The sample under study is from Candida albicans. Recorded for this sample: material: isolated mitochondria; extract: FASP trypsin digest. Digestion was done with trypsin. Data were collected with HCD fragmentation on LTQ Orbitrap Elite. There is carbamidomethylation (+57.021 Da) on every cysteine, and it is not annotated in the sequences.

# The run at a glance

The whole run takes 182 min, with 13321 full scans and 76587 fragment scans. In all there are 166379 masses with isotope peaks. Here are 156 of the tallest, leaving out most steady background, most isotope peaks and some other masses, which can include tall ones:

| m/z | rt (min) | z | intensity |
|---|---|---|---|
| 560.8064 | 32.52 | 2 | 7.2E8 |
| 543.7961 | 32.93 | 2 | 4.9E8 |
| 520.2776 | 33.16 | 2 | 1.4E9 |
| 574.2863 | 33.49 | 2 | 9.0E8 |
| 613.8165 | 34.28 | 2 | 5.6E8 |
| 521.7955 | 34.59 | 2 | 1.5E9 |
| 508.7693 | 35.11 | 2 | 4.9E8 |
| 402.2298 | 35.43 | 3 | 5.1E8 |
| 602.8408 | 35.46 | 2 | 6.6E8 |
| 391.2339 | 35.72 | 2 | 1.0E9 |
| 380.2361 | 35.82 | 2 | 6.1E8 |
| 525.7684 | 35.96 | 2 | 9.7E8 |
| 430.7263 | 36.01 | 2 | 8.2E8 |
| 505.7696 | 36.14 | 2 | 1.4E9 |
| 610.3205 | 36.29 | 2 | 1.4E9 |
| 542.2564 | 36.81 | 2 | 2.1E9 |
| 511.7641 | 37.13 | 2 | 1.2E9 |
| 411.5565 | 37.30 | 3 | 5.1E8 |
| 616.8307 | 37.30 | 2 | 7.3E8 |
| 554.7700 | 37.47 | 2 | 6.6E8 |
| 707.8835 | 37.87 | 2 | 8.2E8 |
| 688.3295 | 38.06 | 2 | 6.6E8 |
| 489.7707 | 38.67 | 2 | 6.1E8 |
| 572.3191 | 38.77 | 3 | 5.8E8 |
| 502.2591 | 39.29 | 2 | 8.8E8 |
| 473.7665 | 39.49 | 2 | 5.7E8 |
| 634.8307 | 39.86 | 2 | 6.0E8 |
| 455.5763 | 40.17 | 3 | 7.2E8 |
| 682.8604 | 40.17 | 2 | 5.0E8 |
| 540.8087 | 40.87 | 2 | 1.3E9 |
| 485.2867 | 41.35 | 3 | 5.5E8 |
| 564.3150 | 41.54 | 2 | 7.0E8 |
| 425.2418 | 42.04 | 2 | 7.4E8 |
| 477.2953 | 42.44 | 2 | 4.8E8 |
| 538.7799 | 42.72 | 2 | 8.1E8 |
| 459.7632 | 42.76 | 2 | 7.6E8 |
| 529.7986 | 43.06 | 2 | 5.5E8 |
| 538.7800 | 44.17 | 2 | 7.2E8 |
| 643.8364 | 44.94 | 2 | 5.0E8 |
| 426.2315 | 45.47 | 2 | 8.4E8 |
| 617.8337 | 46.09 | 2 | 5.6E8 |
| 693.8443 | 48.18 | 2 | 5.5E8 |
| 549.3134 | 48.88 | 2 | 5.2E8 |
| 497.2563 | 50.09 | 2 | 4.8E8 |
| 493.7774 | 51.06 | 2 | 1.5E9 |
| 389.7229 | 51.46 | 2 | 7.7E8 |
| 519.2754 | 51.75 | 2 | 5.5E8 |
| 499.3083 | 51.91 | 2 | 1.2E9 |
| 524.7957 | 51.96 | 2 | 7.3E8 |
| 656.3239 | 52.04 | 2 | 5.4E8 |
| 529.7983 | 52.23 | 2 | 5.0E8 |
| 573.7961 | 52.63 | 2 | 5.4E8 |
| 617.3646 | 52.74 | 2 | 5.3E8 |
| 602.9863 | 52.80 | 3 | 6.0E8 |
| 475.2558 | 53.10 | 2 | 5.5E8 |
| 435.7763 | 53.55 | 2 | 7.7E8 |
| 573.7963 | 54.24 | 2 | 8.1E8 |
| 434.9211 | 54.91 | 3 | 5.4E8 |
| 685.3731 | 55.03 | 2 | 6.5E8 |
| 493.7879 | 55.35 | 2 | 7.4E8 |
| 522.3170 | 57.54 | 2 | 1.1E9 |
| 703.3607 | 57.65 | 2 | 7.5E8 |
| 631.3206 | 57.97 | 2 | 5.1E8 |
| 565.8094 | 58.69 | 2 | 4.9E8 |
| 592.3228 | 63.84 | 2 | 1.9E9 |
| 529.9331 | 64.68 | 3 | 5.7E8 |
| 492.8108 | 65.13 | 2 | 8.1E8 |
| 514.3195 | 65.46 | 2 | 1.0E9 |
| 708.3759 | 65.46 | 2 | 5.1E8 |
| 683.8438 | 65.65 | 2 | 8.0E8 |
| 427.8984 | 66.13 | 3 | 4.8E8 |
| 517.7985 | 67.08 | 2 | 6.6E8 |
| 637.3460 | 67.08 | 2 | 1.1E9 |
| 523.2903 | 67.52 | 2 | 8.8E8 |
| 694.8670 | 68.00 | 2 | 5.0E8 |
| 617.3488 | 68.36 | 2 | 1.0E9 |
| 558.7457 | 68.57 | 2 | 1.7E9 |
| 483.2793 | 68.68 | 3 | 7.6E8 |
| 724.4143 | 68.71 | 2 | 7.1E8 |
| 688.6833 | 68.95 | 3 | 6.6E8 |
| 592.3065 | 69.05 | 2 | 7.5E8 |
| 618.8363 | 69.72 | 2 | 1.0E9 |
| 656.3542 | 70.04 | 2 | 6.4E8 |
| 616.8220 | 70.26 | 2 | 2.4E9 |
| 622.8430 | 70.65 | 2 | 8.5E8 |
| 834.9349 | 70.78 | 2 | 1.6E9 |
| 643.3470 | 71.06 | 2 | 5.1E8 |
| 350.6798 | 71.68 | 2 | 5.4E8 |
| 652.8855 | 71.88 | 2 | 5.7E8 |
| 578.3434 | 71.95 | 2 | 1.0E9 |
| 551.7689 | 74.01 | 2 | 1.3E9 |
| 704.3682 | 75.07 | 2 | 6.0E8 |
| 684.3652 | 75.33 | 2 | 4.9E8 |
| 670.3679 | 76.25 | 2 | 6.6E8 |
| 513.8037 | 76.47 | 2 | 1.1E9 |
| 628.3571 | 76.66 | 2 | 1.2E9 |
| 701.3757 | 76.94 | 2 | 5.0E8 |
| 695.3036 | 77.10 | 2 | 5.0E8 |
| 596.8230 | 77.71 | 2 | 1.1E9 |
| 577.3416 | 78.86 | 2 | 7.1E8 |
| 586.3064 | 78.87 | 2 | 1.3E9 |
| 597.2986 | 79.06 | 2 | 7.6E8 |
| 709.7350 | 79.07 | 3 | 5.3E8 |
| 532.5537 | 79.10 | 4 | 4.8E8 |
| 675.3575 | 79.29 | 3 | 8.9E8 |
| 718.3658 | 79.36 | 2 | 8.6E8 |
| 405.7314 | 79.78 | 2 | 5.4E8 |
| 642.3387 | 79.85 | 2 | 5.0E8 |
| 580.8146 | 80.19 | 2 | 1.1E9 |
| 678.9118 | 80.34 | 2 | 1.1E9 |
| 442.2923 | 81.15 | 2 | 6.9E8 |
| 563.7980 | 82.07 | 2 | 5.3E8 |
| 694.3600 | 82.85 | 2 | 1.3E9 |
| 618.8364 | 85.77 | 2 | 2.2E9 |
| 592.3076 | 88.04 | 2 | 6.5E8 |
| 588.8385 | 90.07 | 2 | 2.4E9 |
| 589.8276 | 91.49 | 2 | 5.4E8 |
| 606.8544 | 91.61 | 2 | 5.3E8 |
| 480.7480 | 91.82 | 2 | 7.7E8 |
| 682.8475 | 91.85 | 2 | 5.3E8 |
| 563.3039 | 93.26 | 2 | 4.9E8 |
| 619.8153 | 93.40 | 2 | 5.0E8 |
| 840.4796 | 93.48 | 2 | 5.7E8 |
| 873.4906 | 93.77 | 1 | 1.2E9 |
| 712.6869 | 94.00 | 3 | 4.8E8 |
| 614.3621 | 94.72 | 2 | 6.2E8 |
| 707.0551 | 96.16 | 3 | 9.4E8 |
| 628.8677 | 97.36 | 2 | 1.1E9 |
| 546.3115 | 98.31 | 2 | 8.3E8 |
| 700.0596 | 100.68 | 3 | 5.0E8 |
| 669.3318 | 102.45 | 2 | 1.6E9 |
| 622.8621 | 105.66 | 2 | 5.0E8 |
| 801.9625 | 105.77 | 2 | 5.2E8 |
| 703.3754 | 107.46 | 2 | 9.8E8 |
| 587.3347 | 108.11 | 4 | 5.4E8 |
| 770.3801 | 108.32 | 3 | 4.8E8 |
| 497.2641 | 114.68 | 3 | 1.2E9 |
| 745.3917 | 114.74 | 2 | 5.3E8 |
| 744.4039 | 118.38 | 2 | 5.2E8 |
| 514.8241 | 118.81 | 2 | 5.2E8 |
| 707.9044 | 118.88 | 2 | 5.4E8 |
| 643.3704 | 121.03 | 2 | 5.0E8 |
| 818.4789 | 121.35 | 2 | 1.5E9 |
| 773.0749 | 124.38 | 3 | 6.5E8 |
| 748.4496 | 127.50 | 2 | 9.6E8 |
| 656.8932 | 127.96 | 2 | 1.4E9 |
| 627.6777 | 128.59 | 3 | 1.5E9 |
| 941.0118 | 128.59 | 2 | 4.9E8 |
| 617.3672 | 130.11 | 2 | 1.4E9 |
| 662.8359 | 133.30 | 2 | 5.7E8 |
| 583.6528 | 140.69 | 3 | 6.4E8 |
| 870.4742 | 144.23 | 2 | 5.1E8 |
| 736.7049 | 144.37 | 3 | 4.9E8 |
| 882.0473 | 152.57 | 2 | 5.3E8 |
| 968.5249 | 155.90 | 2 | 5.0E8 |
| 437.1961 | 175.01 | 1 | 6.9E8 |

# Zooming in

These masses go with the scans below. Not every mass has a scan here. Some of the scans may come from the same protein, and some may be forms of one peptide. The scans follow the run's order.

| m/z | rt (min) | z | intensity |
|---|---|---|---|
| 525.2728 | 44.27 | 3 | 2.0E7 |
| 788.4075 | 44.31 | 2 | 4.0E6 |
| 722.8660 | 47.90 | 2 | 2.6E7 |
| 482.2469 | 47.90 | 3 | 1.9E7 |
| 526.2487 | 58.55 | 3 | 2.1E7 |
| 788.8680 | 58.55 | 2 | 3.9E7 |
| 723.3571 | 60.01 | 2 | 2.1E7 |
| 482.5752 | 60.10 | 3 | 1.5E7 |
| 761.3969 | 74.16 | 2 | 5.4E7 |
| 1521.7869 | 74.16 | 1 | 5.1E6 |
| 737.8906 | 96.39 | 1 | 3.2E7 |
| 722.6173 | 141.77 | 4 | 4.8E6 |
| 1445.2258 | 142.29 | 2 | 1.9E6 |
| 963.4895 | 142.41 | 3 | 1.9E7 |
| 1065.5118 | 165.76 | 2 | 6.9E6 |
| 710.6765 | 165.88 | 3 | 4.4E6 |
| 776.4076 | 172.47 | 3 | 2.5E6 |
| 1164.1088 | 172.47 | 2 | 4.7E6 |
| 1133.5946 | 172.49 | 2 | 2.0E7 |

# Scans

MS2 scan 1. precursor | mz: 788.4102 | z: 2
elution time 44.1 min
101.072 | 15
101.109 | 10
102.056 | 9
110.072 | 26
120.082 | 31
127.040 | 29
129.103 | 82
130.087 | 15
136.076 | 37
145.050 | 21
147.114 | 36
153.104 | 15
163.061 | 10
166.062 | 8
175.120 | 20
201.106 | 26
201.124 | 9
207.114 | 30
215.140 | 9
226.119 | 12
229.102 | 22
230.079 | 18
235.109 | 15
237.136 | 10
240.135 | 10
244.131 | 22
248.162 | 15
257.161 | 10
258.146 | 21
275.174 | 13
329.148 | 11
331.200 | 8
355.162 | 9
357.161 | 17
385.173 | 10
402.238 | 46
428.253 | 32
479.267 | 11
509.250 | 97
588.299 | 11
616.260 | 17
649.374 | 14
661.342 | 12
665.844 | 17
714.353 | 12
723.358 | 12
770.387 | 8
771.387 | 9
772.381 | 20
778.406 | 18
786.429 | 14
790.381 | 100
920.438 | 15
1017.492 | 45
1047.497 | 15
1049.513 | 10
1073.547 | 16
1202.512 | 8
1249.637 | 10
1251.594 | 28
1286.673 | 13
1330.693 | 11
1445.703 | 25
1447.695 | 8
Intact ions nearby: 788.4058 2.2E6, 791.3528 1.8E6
Ranked matches:
* KN(+0.98)GSISAEHGLGFQK as its M+2 isotope: good, 90%
From: D-2-hydroxyglutarate dehydrogenase, mitochondrial (AIP2, A0A1D8PJK5)
What each peak is: 101.07 Q immonium | 101.11 a_1 | 102.06 E immonium | 110.07 H immonium | 120.08 F immonium | 129.10 y_1-H2O | 130.09 y_1-NH3 | 147.11 y_1 | 226.12 b_2-H2O | 244.13 b_2 | 257.16 y_2-H2O | 258.15 y_2-NH3 | 275.17 y_2 | 479.27 y_4 | 588.30 b_6 | 649.37 y_6 | 665.84 y_13^2 | 714.35 b_14^2 | 723.36 y_14^2 | 770.39 b_8-H2O | 771.39 b_8-H2O M+1 | 778.41 p-H2O^2 | 786.43 y_7 | 1073.55 y_10 | 1330.69 y_13 | 1445.70 y_14

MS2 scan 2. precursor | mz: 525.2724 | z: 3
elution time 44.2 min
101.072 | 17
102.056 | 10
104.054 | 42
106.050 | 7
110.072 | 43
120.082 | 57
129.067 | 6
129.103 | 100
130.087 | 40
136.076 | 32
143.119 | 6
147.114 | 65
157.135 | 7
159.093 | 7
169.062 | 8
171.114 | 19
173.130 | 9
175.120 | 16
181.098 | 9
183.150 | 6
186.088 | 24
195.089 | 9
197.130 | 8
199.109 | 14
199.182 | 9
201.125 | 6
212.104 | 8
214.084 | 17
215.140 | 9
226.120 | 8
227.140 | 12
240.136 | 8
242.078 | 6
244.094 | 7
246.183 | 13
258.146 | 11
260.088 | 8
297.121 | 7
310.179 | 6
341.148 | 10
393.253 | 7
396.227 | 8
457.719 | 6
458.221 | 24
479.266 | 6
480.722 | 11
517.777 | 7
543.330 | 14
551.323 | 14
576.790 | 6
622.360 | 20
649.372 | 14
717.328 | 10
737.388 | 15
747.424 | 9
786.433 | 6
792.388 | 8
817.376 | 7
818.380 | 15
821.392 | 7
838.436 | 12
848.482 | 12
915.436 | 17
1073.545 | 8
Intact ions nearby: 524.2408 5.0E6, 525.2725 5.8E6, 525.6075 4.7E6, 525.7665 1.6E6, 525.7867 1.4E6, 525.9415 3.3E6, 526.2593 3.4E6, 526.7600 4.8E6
Ranked matches:
* KN(+0.98)GSISAEHGLGFQK: fair, 75%
* another sequence or form: speculative, 25%
From: D-2-hydroxyglutarate dehydrogenase, mitochondrial (AIP2, A0A1D8PJK5), if the peptide is right
What each peak is: 101.07 Q immonium | 102.06 E immonium | 110.07 H immonium | 120.08 F immonium | 129.10 y_1-H2O | 130.09 y_1-NH3 | 147.11 y_1 | 226.12 b_2-H2O | 240.14 y_4^2 | 242.08 internal N(+0.98)GS-H2O | 258.15 y_2-NH3 | 260.09 internal N(+0.98)GS | 479.27 y_4 | 576.79 b_12^2 | 649.37 y_6 | 786.43 y_7 | 1073.55 y_10

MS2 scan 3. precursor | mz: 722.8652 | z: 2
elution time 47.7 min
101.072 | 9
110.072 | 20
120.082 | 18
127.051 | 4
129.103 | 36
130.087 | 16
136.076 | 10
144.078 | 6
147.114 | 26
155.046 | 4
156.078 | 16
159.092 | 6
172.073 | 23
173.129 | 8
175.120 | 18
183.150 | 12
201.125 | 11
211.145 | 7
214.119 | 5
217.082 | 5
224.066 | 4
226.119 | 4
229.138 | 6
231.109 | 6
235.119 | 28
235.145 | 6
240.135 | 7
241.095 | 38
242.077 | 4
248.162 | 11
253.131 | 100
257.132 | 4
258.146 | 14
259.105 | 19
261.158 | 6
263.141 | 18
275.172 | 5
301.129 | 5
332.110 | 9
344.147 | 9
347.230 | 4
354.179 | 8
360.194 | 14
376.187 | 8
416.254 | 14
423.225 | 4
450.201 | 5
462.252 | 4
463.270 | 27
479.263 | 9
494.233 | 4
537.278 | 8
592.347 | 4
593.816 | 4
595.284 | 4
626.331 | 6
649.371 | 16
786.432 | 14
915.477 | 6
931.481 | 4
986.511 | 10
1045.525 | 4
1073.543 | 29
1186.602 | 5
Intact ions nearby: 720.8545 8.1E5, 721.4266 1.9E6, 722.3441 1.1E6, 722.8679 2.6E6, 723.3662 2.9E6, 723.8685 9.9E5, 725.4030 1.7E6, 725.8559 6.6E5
Ranked matches:
* NGSISAEHGLGFQK: firm, 99%
From: D-2-hydroxyglutarate dehydrogenase, mitochondrial (AIP2, A0A1D8PJK5)
What each peak is: 101.07 Q immonium | 110.07 H immonium | 120.08 F immonium | 129.10 y_1-H2O | 130.09 y_1-NH3 | 144.08 a_2 | 147.11 y_1 | 155.05 b_2-NH3 | 172.07 b_2 | 173.13 internal SI-CO | 201.13 internal SI | 231.11 a_3 | 241.10 b_3-H2O | 242.08 b_3-NH3 | 258.15 y_2-NH3 | 259.11 b_3 | 275.17 y_2 | 354.18 b_4-H2O | 479.26 y_4 | 537.28 y_10^2 | 592.35 y_5 | 593.82 y_11^2 | 649.37 y_6 | 786.43 y_7 | 915.48 y_8 | 986.51 y_9 | 1073.54 y_10

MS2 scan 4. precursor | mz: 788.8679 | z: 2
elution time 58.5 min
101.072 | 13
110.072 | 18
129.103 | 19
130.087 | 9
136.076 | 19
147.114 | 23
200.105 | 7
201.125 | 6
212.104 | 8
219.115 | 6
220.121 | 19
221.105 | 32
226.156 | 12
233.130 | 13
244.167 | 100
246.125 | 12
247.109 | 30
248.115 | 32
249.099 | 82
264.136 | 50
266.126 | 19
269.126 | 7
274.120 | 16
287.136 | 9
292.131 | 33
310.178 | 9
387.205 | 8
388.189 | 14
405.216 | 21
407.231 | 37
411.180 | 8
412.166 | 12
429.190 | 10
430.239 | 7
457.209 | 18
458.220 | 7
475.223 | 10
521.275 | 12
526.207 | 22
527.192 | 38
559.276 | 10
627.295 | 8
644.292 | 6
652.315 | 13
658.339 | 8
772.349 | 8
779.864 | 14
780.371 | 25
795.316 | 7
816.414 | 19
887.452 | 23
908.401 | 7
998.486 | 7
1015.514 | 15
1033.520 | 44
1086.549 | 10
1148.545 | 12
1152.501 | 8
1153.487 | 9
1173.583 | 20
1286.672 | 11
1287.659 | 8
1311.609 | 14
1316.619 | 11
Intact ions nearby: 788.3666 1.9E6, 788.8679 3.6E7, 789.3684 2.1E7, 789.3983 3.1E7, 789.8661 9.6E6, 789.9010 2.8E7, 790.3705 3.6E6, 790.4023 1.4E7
Ranked matches:
* QHYDPNGIMNPYK: firm, 99%
From: D-2-hydroxyglutarate dehydrogenase, mitochondrial (AIP2, A0A1D8PJK5)
What each peak is: 101.07 a_1 | 110.07 H immonium | 129.10 y_1-H2O | 130.09 y_1-NH3 | 136.08 Y immonium | 147.11 y_1 | 212.10 internal PN | 248.12 b_2-H2O | 249.10 b_2-NH3 | 266.13 b_2 | 269.13 internal PNG | 310.18 y_2 | 407.23 y_3 | 411.18 b_3-H2O | 412.17 b_3-NH3 | 429.19 b_3 | 521.28 y_4 | 526.21 b_4-H2O | 527.19 b_4-NH3 | 627.30 internal PNGIMN | 652.32 y_5 | 779.86 p-H2O^2 | 780.37 p-H2O^2 M+1 | 795.32 b_7-NH3 | 908.40 b_8-NH3 | 1033.52 y_9 | 1148.55 y_10 | 1152.50 b_10-H2O | 1153.49 b_10-NH3 | 1311.61 y_11
Likely co-fragmented peptide: QYLSAQASAVEADPK/2 at m/z 789.40, with 244.17 y_2 | 292.13 b_2 | 405.22 b_3 | 559.28 y_5 | 658.34 y_6 | 816.41 y_8 | 887.45 y_9 | 1015.51 y_10 | 1086.55 y_11 | 1173.58 y_12 | 1286.67 y_13

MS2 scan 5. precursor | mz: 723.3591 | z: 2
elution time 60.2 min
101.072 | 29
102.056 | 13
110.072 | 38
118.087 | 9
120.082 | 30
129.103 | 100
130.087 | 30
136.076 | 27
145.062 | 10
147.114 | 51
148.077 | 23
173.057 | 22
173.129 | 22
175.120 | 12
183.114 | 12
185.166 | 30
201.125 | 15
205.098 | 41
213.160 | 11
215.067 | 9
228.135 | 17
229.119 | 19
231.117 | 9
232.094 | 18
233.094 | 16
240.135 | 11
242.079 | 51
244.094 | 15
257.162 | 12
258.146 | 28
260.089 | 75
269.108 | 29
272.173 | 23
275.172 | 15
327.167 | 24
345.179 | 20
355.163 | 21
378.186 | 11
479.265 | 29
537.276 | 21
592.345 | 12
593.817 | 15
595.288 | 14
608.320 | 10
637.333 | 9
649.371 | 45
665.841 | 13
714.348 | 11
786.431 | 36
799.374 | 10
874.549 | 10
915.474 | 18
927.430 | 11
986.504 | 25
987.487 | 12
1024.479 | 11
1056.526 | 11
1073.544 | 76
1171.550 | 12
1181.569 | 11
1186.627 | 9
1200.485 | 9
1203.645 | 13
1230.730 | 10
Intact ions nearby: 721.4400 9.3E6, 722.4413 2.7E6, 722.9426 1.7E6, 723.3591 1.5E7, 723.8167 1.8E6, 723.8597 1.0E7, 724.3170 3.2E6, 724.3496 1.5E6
Relative to scan 3, the neutral mass is about 0.99 Da heavier. Recurring here: that scan's y_5, y_6, y_7, y_8, y_9, y_10, y_10^2 and y_11^2. Shifted by that mass: that scan's b_2 to 173.06, b_3 to 260.09.
Ranked matches:
* N(+0.98)GSISAEHGLGFQK: firm, 99%
From: D-2-hydroxyglutarate dehydrogenase, mitochondrial (AIP2, A0A1D8PJK5)
What each peak is: 101.07 Q immonium | 102.06 E immonium | 110.07 H immonium | 120.08 F immonium | 129.10 y_1-H2O | 130.09 y_1-NH3 | 145.06 a_2 | 147.11 y_1 | 173.06 b_2 | 173.13 internal SI-CO | 183.11 internal SI-H2O | 201.13 internal SI | 205.10 internal GF | 228.14 internal GLG | 232.09 a_3 | 242.08 b_3-H2O | 257.16 y_2-H2O | 258.15 y_2-NH3 | 260.09 b_3 | 275.17 y_2 | 345.18 internal GSIS | 355.16 b_4-H2O | 479.27 y_4 | 537.28 y_10^2 | 592.35 y_5 | 593.82 y_11^2 | 637.33 y_12^2 | 649.37 y_6 | 665.84 y_13^2 | 714.35 p-H2O^2 | 786.43 y_7 | 915.47 y_8 | 986.50 y_9 | 1024.48 b_11 | 1056.53 y_10-NH3 | 1073.54 y_10 | 1171.55 b_12 | 1186.63 y_11

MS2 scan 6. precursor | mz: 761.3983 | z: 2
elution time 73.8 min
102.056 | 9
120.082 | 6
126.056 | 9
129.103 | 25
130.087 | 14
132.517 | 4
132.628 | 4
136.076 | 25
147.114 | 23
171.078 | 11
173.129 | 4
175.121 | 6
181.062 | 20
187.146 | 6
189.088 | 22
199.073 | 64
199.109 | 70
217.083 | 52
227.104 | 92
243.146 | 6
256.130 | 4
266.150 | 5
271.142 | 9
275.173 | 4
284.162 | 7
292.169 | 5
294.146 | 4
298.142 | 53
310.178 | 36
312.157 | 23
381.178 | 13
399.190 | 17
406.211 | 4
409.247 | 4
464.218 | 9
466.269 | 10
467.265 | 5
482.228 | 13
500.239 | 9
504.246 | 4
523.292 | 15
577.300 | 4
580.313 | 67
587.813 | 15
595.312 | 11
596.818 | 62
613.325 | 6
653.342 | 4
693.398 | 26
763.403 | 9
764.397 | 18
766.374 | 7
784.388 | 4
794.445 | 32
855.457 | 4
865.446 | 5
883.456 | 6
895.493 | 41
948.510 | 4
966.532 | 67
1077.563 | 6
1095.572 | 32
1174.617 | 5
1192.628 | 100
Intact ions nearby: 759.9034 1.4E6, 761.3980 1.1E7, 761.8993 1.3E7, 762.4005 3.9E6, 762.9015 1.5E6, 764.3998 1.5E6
Ranked matches:
* ESIPEATTIGGGVYK: firm, 99%
From: D-2-hydroxyglutarate dehydrogenase, mitochondrial (AIP2, A0A1D8PJK5)
What each peak is: 102.06 a_1 | 129.10 y_1-H2O | 130.09 y_1-NH3 | 136.08 Y immonium | 147.11 y_1 | 189.09 a_2 | 199.07 b_2-H2O | 199.11 internal PE-CO | 217.08 b_2 | 227.10 internal PE | 271.14 internal GGGV | 292.17 y_2-H2O | 298.14 internal PEA | 310.18 y_2 | 312.16 b_3-H2O | 399.19 internal PEAT | 409.25 y_3 | 466.27 y_4 | 500.24 internal PEATT | 523.29 y_5 | 580.31 y_6 | 587.81 y_12-H2O^2 | 596.82 y_12^2 | 613.33 internal PEATTI | 693.40 y_7 | 794.45 y_8 | 895.49 y_9 | 966.53 y_10 | 1077.56 y_11-H2O | 1095.57 y_11 | 1174.62 y_12-H2O | 1192.63 y_12

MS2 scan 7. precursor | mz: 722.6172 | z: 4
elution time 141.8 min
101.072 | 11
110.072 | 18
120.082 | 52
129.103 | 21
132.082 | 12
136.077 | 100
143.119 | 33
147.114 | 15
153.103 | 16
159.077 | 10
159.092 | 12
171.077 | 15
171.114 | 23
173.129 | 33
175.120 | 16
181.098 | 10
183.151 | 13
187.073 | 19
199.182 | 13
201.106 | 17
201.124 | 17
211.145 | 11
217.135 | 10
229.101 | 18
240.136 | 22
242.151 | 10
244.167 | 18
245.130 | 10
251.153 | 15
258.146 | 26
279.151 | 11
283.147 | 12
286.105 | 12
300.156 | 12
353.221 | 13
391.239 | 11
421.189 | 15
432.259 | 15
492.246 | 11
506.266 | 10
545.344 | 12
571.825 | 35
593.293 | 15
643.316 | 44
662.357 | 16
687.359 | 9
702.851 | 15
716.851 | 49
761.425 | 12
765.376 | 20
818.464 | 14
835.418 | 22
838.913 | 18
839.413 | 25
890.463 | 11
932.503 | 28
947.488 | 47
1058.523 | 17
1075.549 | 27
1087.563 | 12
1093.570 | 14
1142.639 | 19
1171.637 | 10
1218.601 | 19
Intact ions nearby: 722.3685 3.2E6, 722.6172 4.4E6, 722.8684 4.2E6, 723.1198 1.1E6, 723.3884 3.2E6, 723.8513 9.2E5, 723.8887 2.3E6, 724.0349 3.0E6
Ranked matches:
* HLGLEHPIESGDFPFYVLIETSGSNK as its M+1 isotope: good, 90%
From: D-2-hydroxyglutarate dehydrogenase, mitochondrial (AIP2, A0A1D8PJK5)
What each peak is: 110.07 H immonium | 120.08 F immonium | 129.10 y_1-H2O | 136.08 Y immonium | 147.11 y_1 | 251.15 b_2 | 300.16 internal GLE | 492.25 y_5 | 593.29 y_6 | 643.32 b_12^2 | 687.36 b_6 | 716.85 b_13^2 | 765.38 b_14^2 | 835.42 y_8 | 838.91 b_15^2 | 839.41 b_15^2 M+1

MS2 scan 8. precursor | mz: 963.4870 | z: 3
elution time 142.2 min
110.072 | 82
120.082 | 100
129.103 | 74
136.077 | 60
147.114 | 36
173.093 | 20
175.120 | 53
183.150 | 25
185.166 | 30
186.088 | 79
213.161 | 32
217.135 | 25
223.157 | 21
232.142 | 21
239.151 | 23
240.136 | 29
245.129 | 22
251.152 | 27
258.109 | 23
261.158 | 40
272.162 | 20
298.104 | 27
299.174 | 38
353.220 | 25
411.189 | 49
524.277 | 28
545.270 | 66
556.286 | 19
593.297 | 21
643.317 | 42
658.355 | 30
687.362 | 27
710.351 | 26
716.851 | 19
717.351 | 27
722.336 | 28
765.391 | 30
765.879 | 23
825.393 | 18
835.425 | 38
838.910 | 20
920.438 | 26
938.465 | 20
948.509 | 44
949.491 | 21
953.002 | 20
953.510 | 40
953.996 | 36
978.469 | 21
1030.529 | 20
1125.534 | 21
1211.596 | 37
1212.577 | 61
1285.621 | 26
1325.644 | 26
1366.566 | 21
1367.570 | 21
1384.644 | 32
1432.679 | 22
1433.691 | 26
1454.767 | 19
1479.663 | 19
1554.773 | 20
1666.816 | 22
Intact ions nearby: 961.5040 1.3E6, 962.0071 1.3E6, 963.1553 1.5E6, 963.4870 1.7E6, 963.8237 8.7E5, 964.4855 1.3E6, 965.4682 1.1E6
Ranked matches:
* HLGLEHPIESGDFPFYVLIETSGSNK as its M+2 isotope: good, 90%
From: D-2-hydroxyglutarate dehydrogenase, mitochondrial (AIP2, A0A1D8PJK5)
What each peak is: 110.07 H immonium | 120.08 F immonium | 129.10 y_1-H2O | 136.08 Y immonium | 147.11 y_1 | 223.16 a_2 | 251.15 b_2 | 261.16 y_2 | 593.30 y_6 | 643.32 b_12^2 | 687.36 b_6 | 716.85 b_13^2 | 717.35 b_13^2 M+1 | 722.34 y_7 | 765.39 b_14^2 | 835.43 y_8 | 838.91 b_15^2 | 920.44 b_16^2 | 948.51 y_9 | 1030.53 y_10-NH3 | 1285.62 b_12 | 1432.68 b_13 | 1433.69 b_13 M+1 | 1454.77 y_13

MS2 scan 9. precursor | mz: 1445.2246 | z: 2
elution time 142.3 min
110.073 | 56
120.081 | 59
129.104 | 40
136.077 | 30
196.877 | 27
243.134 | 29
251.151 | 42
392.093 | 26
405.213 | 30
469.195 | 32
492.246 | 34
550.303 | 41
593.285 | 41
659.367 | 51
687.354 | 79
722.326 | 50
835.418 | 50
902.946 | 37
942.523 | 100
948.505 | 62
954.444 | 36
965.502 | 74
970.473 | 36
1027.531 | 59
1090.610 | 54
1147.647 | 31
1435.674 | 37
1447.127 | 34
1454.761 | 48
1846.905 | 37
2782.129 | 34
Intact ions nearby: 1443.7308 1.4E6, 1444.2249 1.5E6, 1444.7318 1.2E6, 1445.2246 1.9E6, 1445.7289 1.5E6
Ranked matches:
* HLGLEHPIESGDFPFYVLIETSGSNK as its M+3 isotope: good, 90%
From: D-2-hydroxyglutarate dehydrogenase, mitochondrial (AIP2, A0A1D8PJK5)
What each peak is: 110.07 H immonium | 120.08 F immonium | 129.10 y_1-H2O | 136.08 Y immonium | 243.13 internal LE | 251.15 b_2 | 405.21 y_4 | 492.25 y_5 | 550.30 b_5 | 593.29 y_6 | 659.37 a_6 | 687.35 b_6 | 722.33 y_7 | 835.42 y_8 | 948.51 y_9 | 1454.76 y_13

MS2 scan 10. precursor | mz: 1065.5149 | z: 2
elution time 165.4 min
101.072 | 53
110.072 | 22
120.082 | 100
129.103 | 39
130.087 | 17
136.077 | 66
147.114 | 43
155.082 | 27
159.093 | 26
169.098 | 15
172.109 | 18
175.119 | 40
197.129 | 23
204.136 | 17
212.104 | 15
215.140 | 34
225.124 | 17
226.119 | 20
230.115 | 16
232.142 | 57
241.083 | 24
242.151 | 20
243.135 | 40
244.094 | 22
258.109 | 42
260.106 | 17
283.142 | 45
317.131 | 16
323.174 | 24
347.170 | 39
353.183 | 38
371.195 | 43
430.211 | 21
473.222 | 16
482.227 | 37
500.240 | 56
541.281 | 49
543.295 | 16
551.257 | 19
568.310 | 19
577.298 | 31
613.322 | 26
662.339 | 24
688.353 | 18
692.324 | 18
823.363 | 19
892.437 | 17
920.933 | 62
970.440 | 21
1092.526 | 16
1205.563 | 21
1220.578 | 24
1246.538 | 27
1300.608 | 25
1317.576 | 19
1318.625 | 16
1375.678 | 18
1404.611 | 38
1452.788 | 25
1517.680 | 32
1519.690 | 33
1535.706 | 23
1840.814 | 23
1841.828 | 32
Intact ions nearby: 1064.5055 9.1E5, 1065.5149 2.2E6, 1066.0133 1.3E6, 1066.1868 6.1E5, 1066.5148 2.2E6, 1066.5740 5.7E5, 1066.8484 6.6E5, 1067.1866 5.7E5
Ranked matches:
* ELQEILSAFEFMDNTSQK: firm, 99%
From: D-2-hydroxyglutarate dehydrogenase, mitochondrial (AIP2, A0A1D8PJK5)
What each peak is: 101.07 Q immonium | 120.08 F immonium | 129.10 y_1-H2O | 130.09 y_1-NH3 | 147.11 y_1 | 215.14 a_2 | 225.12 b_2-H2O | 243.14 b_2 | 353.18 b_3-H2O | 371.20 b_3 | 482.23 b_4-H2O | 500.24 b_4 | 577.30 y_5 | 613.32 b_5 | 692.32 y_6 | 823.36 y_7 | 970.44 y_8 | 1246.54 y_10 | 1317.58 y_11 | 1404.61 y_12 | 1517.68 y_13 | 1535.71 b_13-H2O

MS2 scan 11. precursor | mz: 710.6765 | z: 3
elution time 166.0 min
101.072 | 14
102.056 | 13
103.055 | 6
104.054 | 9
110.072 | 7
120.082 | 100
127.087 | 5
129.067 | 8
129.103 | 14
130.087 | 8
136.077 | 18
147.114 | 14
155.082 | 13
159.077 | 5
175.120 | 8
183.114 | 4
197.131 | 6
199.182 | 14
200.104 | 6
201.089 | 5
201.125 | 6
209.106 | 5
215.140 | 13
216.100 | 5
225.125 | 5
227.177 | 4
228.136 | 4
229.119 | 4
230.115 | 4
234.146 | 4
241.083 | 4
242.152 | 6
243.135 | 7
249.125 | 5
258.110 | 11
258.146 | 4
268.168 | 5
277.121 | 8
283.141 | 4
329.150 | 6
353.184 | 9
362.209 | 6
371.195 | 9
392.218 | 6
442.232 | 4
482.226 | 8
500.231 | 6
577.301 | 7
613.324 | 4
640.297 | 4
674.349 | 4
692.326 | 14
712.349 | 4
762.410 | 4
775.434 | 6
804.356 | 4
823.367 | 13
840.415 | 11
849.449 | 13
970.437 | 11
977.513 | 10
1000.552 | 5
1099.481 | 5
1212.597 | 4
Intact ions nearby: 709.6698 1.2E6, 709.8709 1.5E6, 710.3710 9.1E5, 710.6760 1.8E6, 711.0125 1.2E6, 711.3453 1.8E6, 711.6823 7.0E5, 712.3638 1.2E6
Same neutral mass as scan 10, at another charge. Recurring here: that scan's b_2, b_3, b_5, y_1, y_5, y_6, y_7 and y_8.
Ranked matches:
* ELQEILSAFEFMDNTSQK: firm, 99%
From: D-2-hydroxyglutarate dehydrogenase, mitochondrial (AIP2, A0A1D8PJK5)
What each peak is: 101.07 Q immonium | 102.06 a_1 | 104.05 M immonium | 120.08 F immonium | 129.10 y_1-H2O | 130.09 y_1-NH3 | 147.11 y_1 | 159.08 internal SA | 183.11 internal LS-H2O | 199.18 internal IL-CO | 201.13 internal LS | 215.14 a_2 | 216.10 internal NT | 225.13 b_2-H2O | 227.18 internal IL | 230.12 internal QE-CO | 242.15 internal LQ | 243.14 b_2 | 249.13 internal FE-CO | 258.11 internal QE | 258.15 y_2-NH3 | 277.12 internal FE | 353.18 b_3-H2O | 362.21 y_3 | 371.20 b_3 | 482.23 b_4-H2O | 577.30 y_5 | 613.32 b_5 | 692.33 y_6 | 823.37 y_7 | 970.44 y_8 | 1099.48 y_9

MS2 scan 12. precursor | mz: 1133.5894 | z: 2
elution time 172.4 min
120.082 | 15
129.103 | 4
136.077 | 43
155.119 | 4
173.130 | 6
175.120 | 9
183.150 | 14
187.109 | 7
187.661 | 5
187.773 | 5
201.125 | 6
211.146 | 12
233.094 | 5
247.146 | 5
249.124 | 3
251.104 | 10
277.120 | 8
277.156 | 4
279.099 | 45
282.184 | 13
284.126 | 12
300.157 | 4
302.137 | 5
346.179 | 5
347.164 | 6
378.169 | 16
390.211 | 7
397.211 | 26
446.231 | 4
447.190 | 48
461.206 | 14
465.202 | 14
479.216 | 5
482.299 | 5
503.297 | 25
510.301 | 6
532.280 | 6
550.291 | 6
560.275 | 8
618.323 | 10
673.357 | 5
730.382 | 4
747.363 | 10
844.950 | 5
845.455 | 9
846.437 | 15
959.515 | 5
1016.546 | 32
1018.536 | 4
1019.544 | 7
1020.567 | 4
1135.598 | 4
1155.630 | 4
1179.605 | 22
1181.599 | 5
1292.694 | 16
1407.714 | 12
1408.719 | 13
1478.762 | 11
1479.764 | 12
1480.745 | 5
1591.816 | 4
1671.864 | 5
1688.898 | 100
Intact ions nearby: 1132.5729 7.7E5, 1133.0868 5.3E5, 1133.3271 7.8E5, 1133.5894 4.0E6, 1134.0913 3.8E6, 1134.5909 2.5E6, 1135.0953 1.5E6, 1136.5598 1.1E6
Ranked matches:
* YDVSIPLADLYGLVEDINTR: firm, 99%
From: D-2-hydroxyglutarate dehydrogenase, mitochondrial (AIP2, A0A1D8PJK5)
What each peak is: 136.08 Y immonium | 173.13 internal SI-CO | 175.12 y_1 | 183.15 internal IP-CO | 187.11 internal VS | 201.13 internal SI | 211.15 internal IP | 251.10 a_2 | 277.16 internal LY | 279.10 b_2 | 282.18 internal PLA | 284.13 internal DVS-H2O | 300.16 internal LAD | 302.14 internal DVS | 378.17 b_3 | 390.21 y_3 | 397.21 internal PLAD | 447.19 b_4-H2O | 465.20 b_4 | 503.30 y_4 | 560.28 b_5-H2O | 618.32 y_5 | 673.36 internal PLADLY | 747.36 y_6 | 844.95 y_15^2 | 845.46 y_15^2 M+1 | 846.44 y_7 | 959.52 y_8 | 1016.55 y_9 | 1179.61 y_10 | 1292.69 y_11 | 1407.71 y_12 | 1408.72 y_12 M+1 | 1478.76 y_13 | 1479.76 y_13 M+1 | 1671.86 y_15-NH3 | 1688.90 y_15

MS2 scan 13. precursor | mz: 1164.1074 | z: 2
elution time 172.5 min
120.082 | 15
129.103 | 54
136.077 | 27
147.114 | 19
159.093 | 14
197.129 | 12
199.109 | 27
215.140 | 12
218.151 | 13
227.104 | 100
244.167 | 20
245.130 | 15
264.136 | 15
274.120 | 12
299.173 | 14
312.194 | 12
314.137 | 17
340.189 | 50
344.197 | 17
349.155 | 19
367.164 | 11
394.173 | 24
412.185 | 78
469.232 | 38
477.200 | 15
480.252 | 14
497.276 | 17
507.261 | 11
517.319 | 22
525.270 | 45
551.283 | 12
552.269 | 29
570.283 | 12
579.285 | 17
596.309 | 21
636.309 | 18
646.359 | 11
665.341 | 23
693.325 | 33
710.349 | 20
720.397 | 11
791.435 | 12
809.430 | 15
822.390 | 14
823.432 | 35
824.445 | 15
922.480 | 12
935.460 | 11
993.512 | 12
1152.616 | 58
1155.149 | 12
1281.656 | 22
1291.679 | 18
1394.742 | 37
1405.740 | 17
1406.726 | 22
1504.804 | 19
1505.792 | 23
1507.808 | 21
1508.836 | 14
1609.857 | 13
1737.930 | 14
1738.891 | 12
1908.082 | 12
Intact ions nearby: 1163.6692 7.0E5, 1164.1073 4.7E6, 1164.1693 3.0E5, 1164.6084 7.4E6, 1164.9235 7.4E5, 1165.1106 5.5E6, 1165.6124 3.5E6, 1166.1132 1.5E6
Ranked matches:
* YSPEIETILEPFVYEWIAK: firm, 99%
From: D-2-hydroxyglutarate dehydrogenase, mitochondrial (AIP2, A0A1D8PJK5)
What each peak is: 120.08 F immonium | 129.10 y_1-H2O | 136.08 Y immonium | 147.11 y_1 | 159.09 W immonium | 218.15 y_2 | 314.14 internal SPE | 340.19 internal PEI | 344.20 internal PFV | 469.23 internal PEIE | 477.20 b_4 | 507.26 internal PFVY | 517.32 y_4 | 570.28 internal PEIET | 636.31 internal PFVYE | 646.36 y_5 | 809.43 y_6 | 822.39 internal PFVYEW | 1152.62 y_9 | 1281.66 y_10 | 1394.74 y_11 | 1737.93 y_14

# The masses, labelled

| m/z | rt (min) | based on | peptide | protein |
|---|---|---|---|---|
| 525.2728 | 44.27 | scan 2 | KN(+0.98)GSISAEHGLGFQK (uncertain) | AIP2, if the peptide is right |
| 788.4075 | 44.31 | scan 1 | KN(+0.98)GSISAEHGLGFQK as its M+2 isotope | AIP2 |
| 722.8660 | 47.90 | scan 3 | NGSISAEHGLGFQK | AIP2 |
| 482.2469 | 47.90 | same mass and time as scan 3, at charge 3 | NGSISAEHGLGFQK | AIP2 |
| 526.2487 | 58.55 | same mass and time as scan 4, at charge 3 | QHYDPNGIMNPYK | AIP2 |
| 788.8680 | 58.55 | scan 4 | QHYDPNGIMNPYK | AIP2 |
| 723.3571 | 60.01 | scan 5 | N(+0.98)GSISAEHGLGFQK | AIP2 |
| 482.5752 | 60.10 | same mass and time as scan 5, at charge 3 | N(+0.98)GSISAEHGLGFQK | AIP2 |
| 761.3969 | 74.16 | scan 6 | ESIPEATTIGGGVYK | AIP2 |
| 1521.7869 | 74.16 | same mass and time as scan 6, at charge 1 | ESIPEATTIGGGVYK | AIP2 |
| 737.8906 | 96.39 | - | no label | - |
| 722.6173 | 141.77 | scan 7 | HLGLEHPIESGDFPFYVLIETSGSNK as its M+1 isotope | AIP2 |
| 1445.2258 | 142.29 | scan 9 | HLGLEHPIESGDFPFYVLIETSGSNK as its M+3 isotope | AIP2 |
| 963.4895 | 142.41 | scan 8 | HLGLEHPIESGDFPFYVLIETSGSNK as its M+2 isotope | AIP2 |
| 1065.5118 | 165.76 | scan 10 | ELQEILSAFEFMDNTSQK | AIP2 |
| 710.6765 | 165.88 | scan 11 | ELQEILSAFEFMDNTSQK | AIP2 |
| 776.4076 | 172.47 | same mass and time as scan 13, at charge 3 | YSPEIETILEPFVYEWIAK | AIP2 |
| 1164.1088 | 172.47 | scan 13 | YSPEIETILEPFVYEWIAK | AIP2 |
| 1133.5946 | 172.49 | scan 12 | YDVSIPLADLYGLVEDINTR | AIP2 |

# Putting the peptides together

- Scans 1, 3, 4, 5, 6, 7, 8, 9, 10, 11, 12 and 13: 8 peptides of D-2-hydroxyglutarate dehydrogenase, mitochondrial (AIP2, A0A1D8PJK5). These scans cover residues 299-316, 321-346, 386-420, 459-492 and 513-525 of its 527 residues. Scan 2 may belong here too.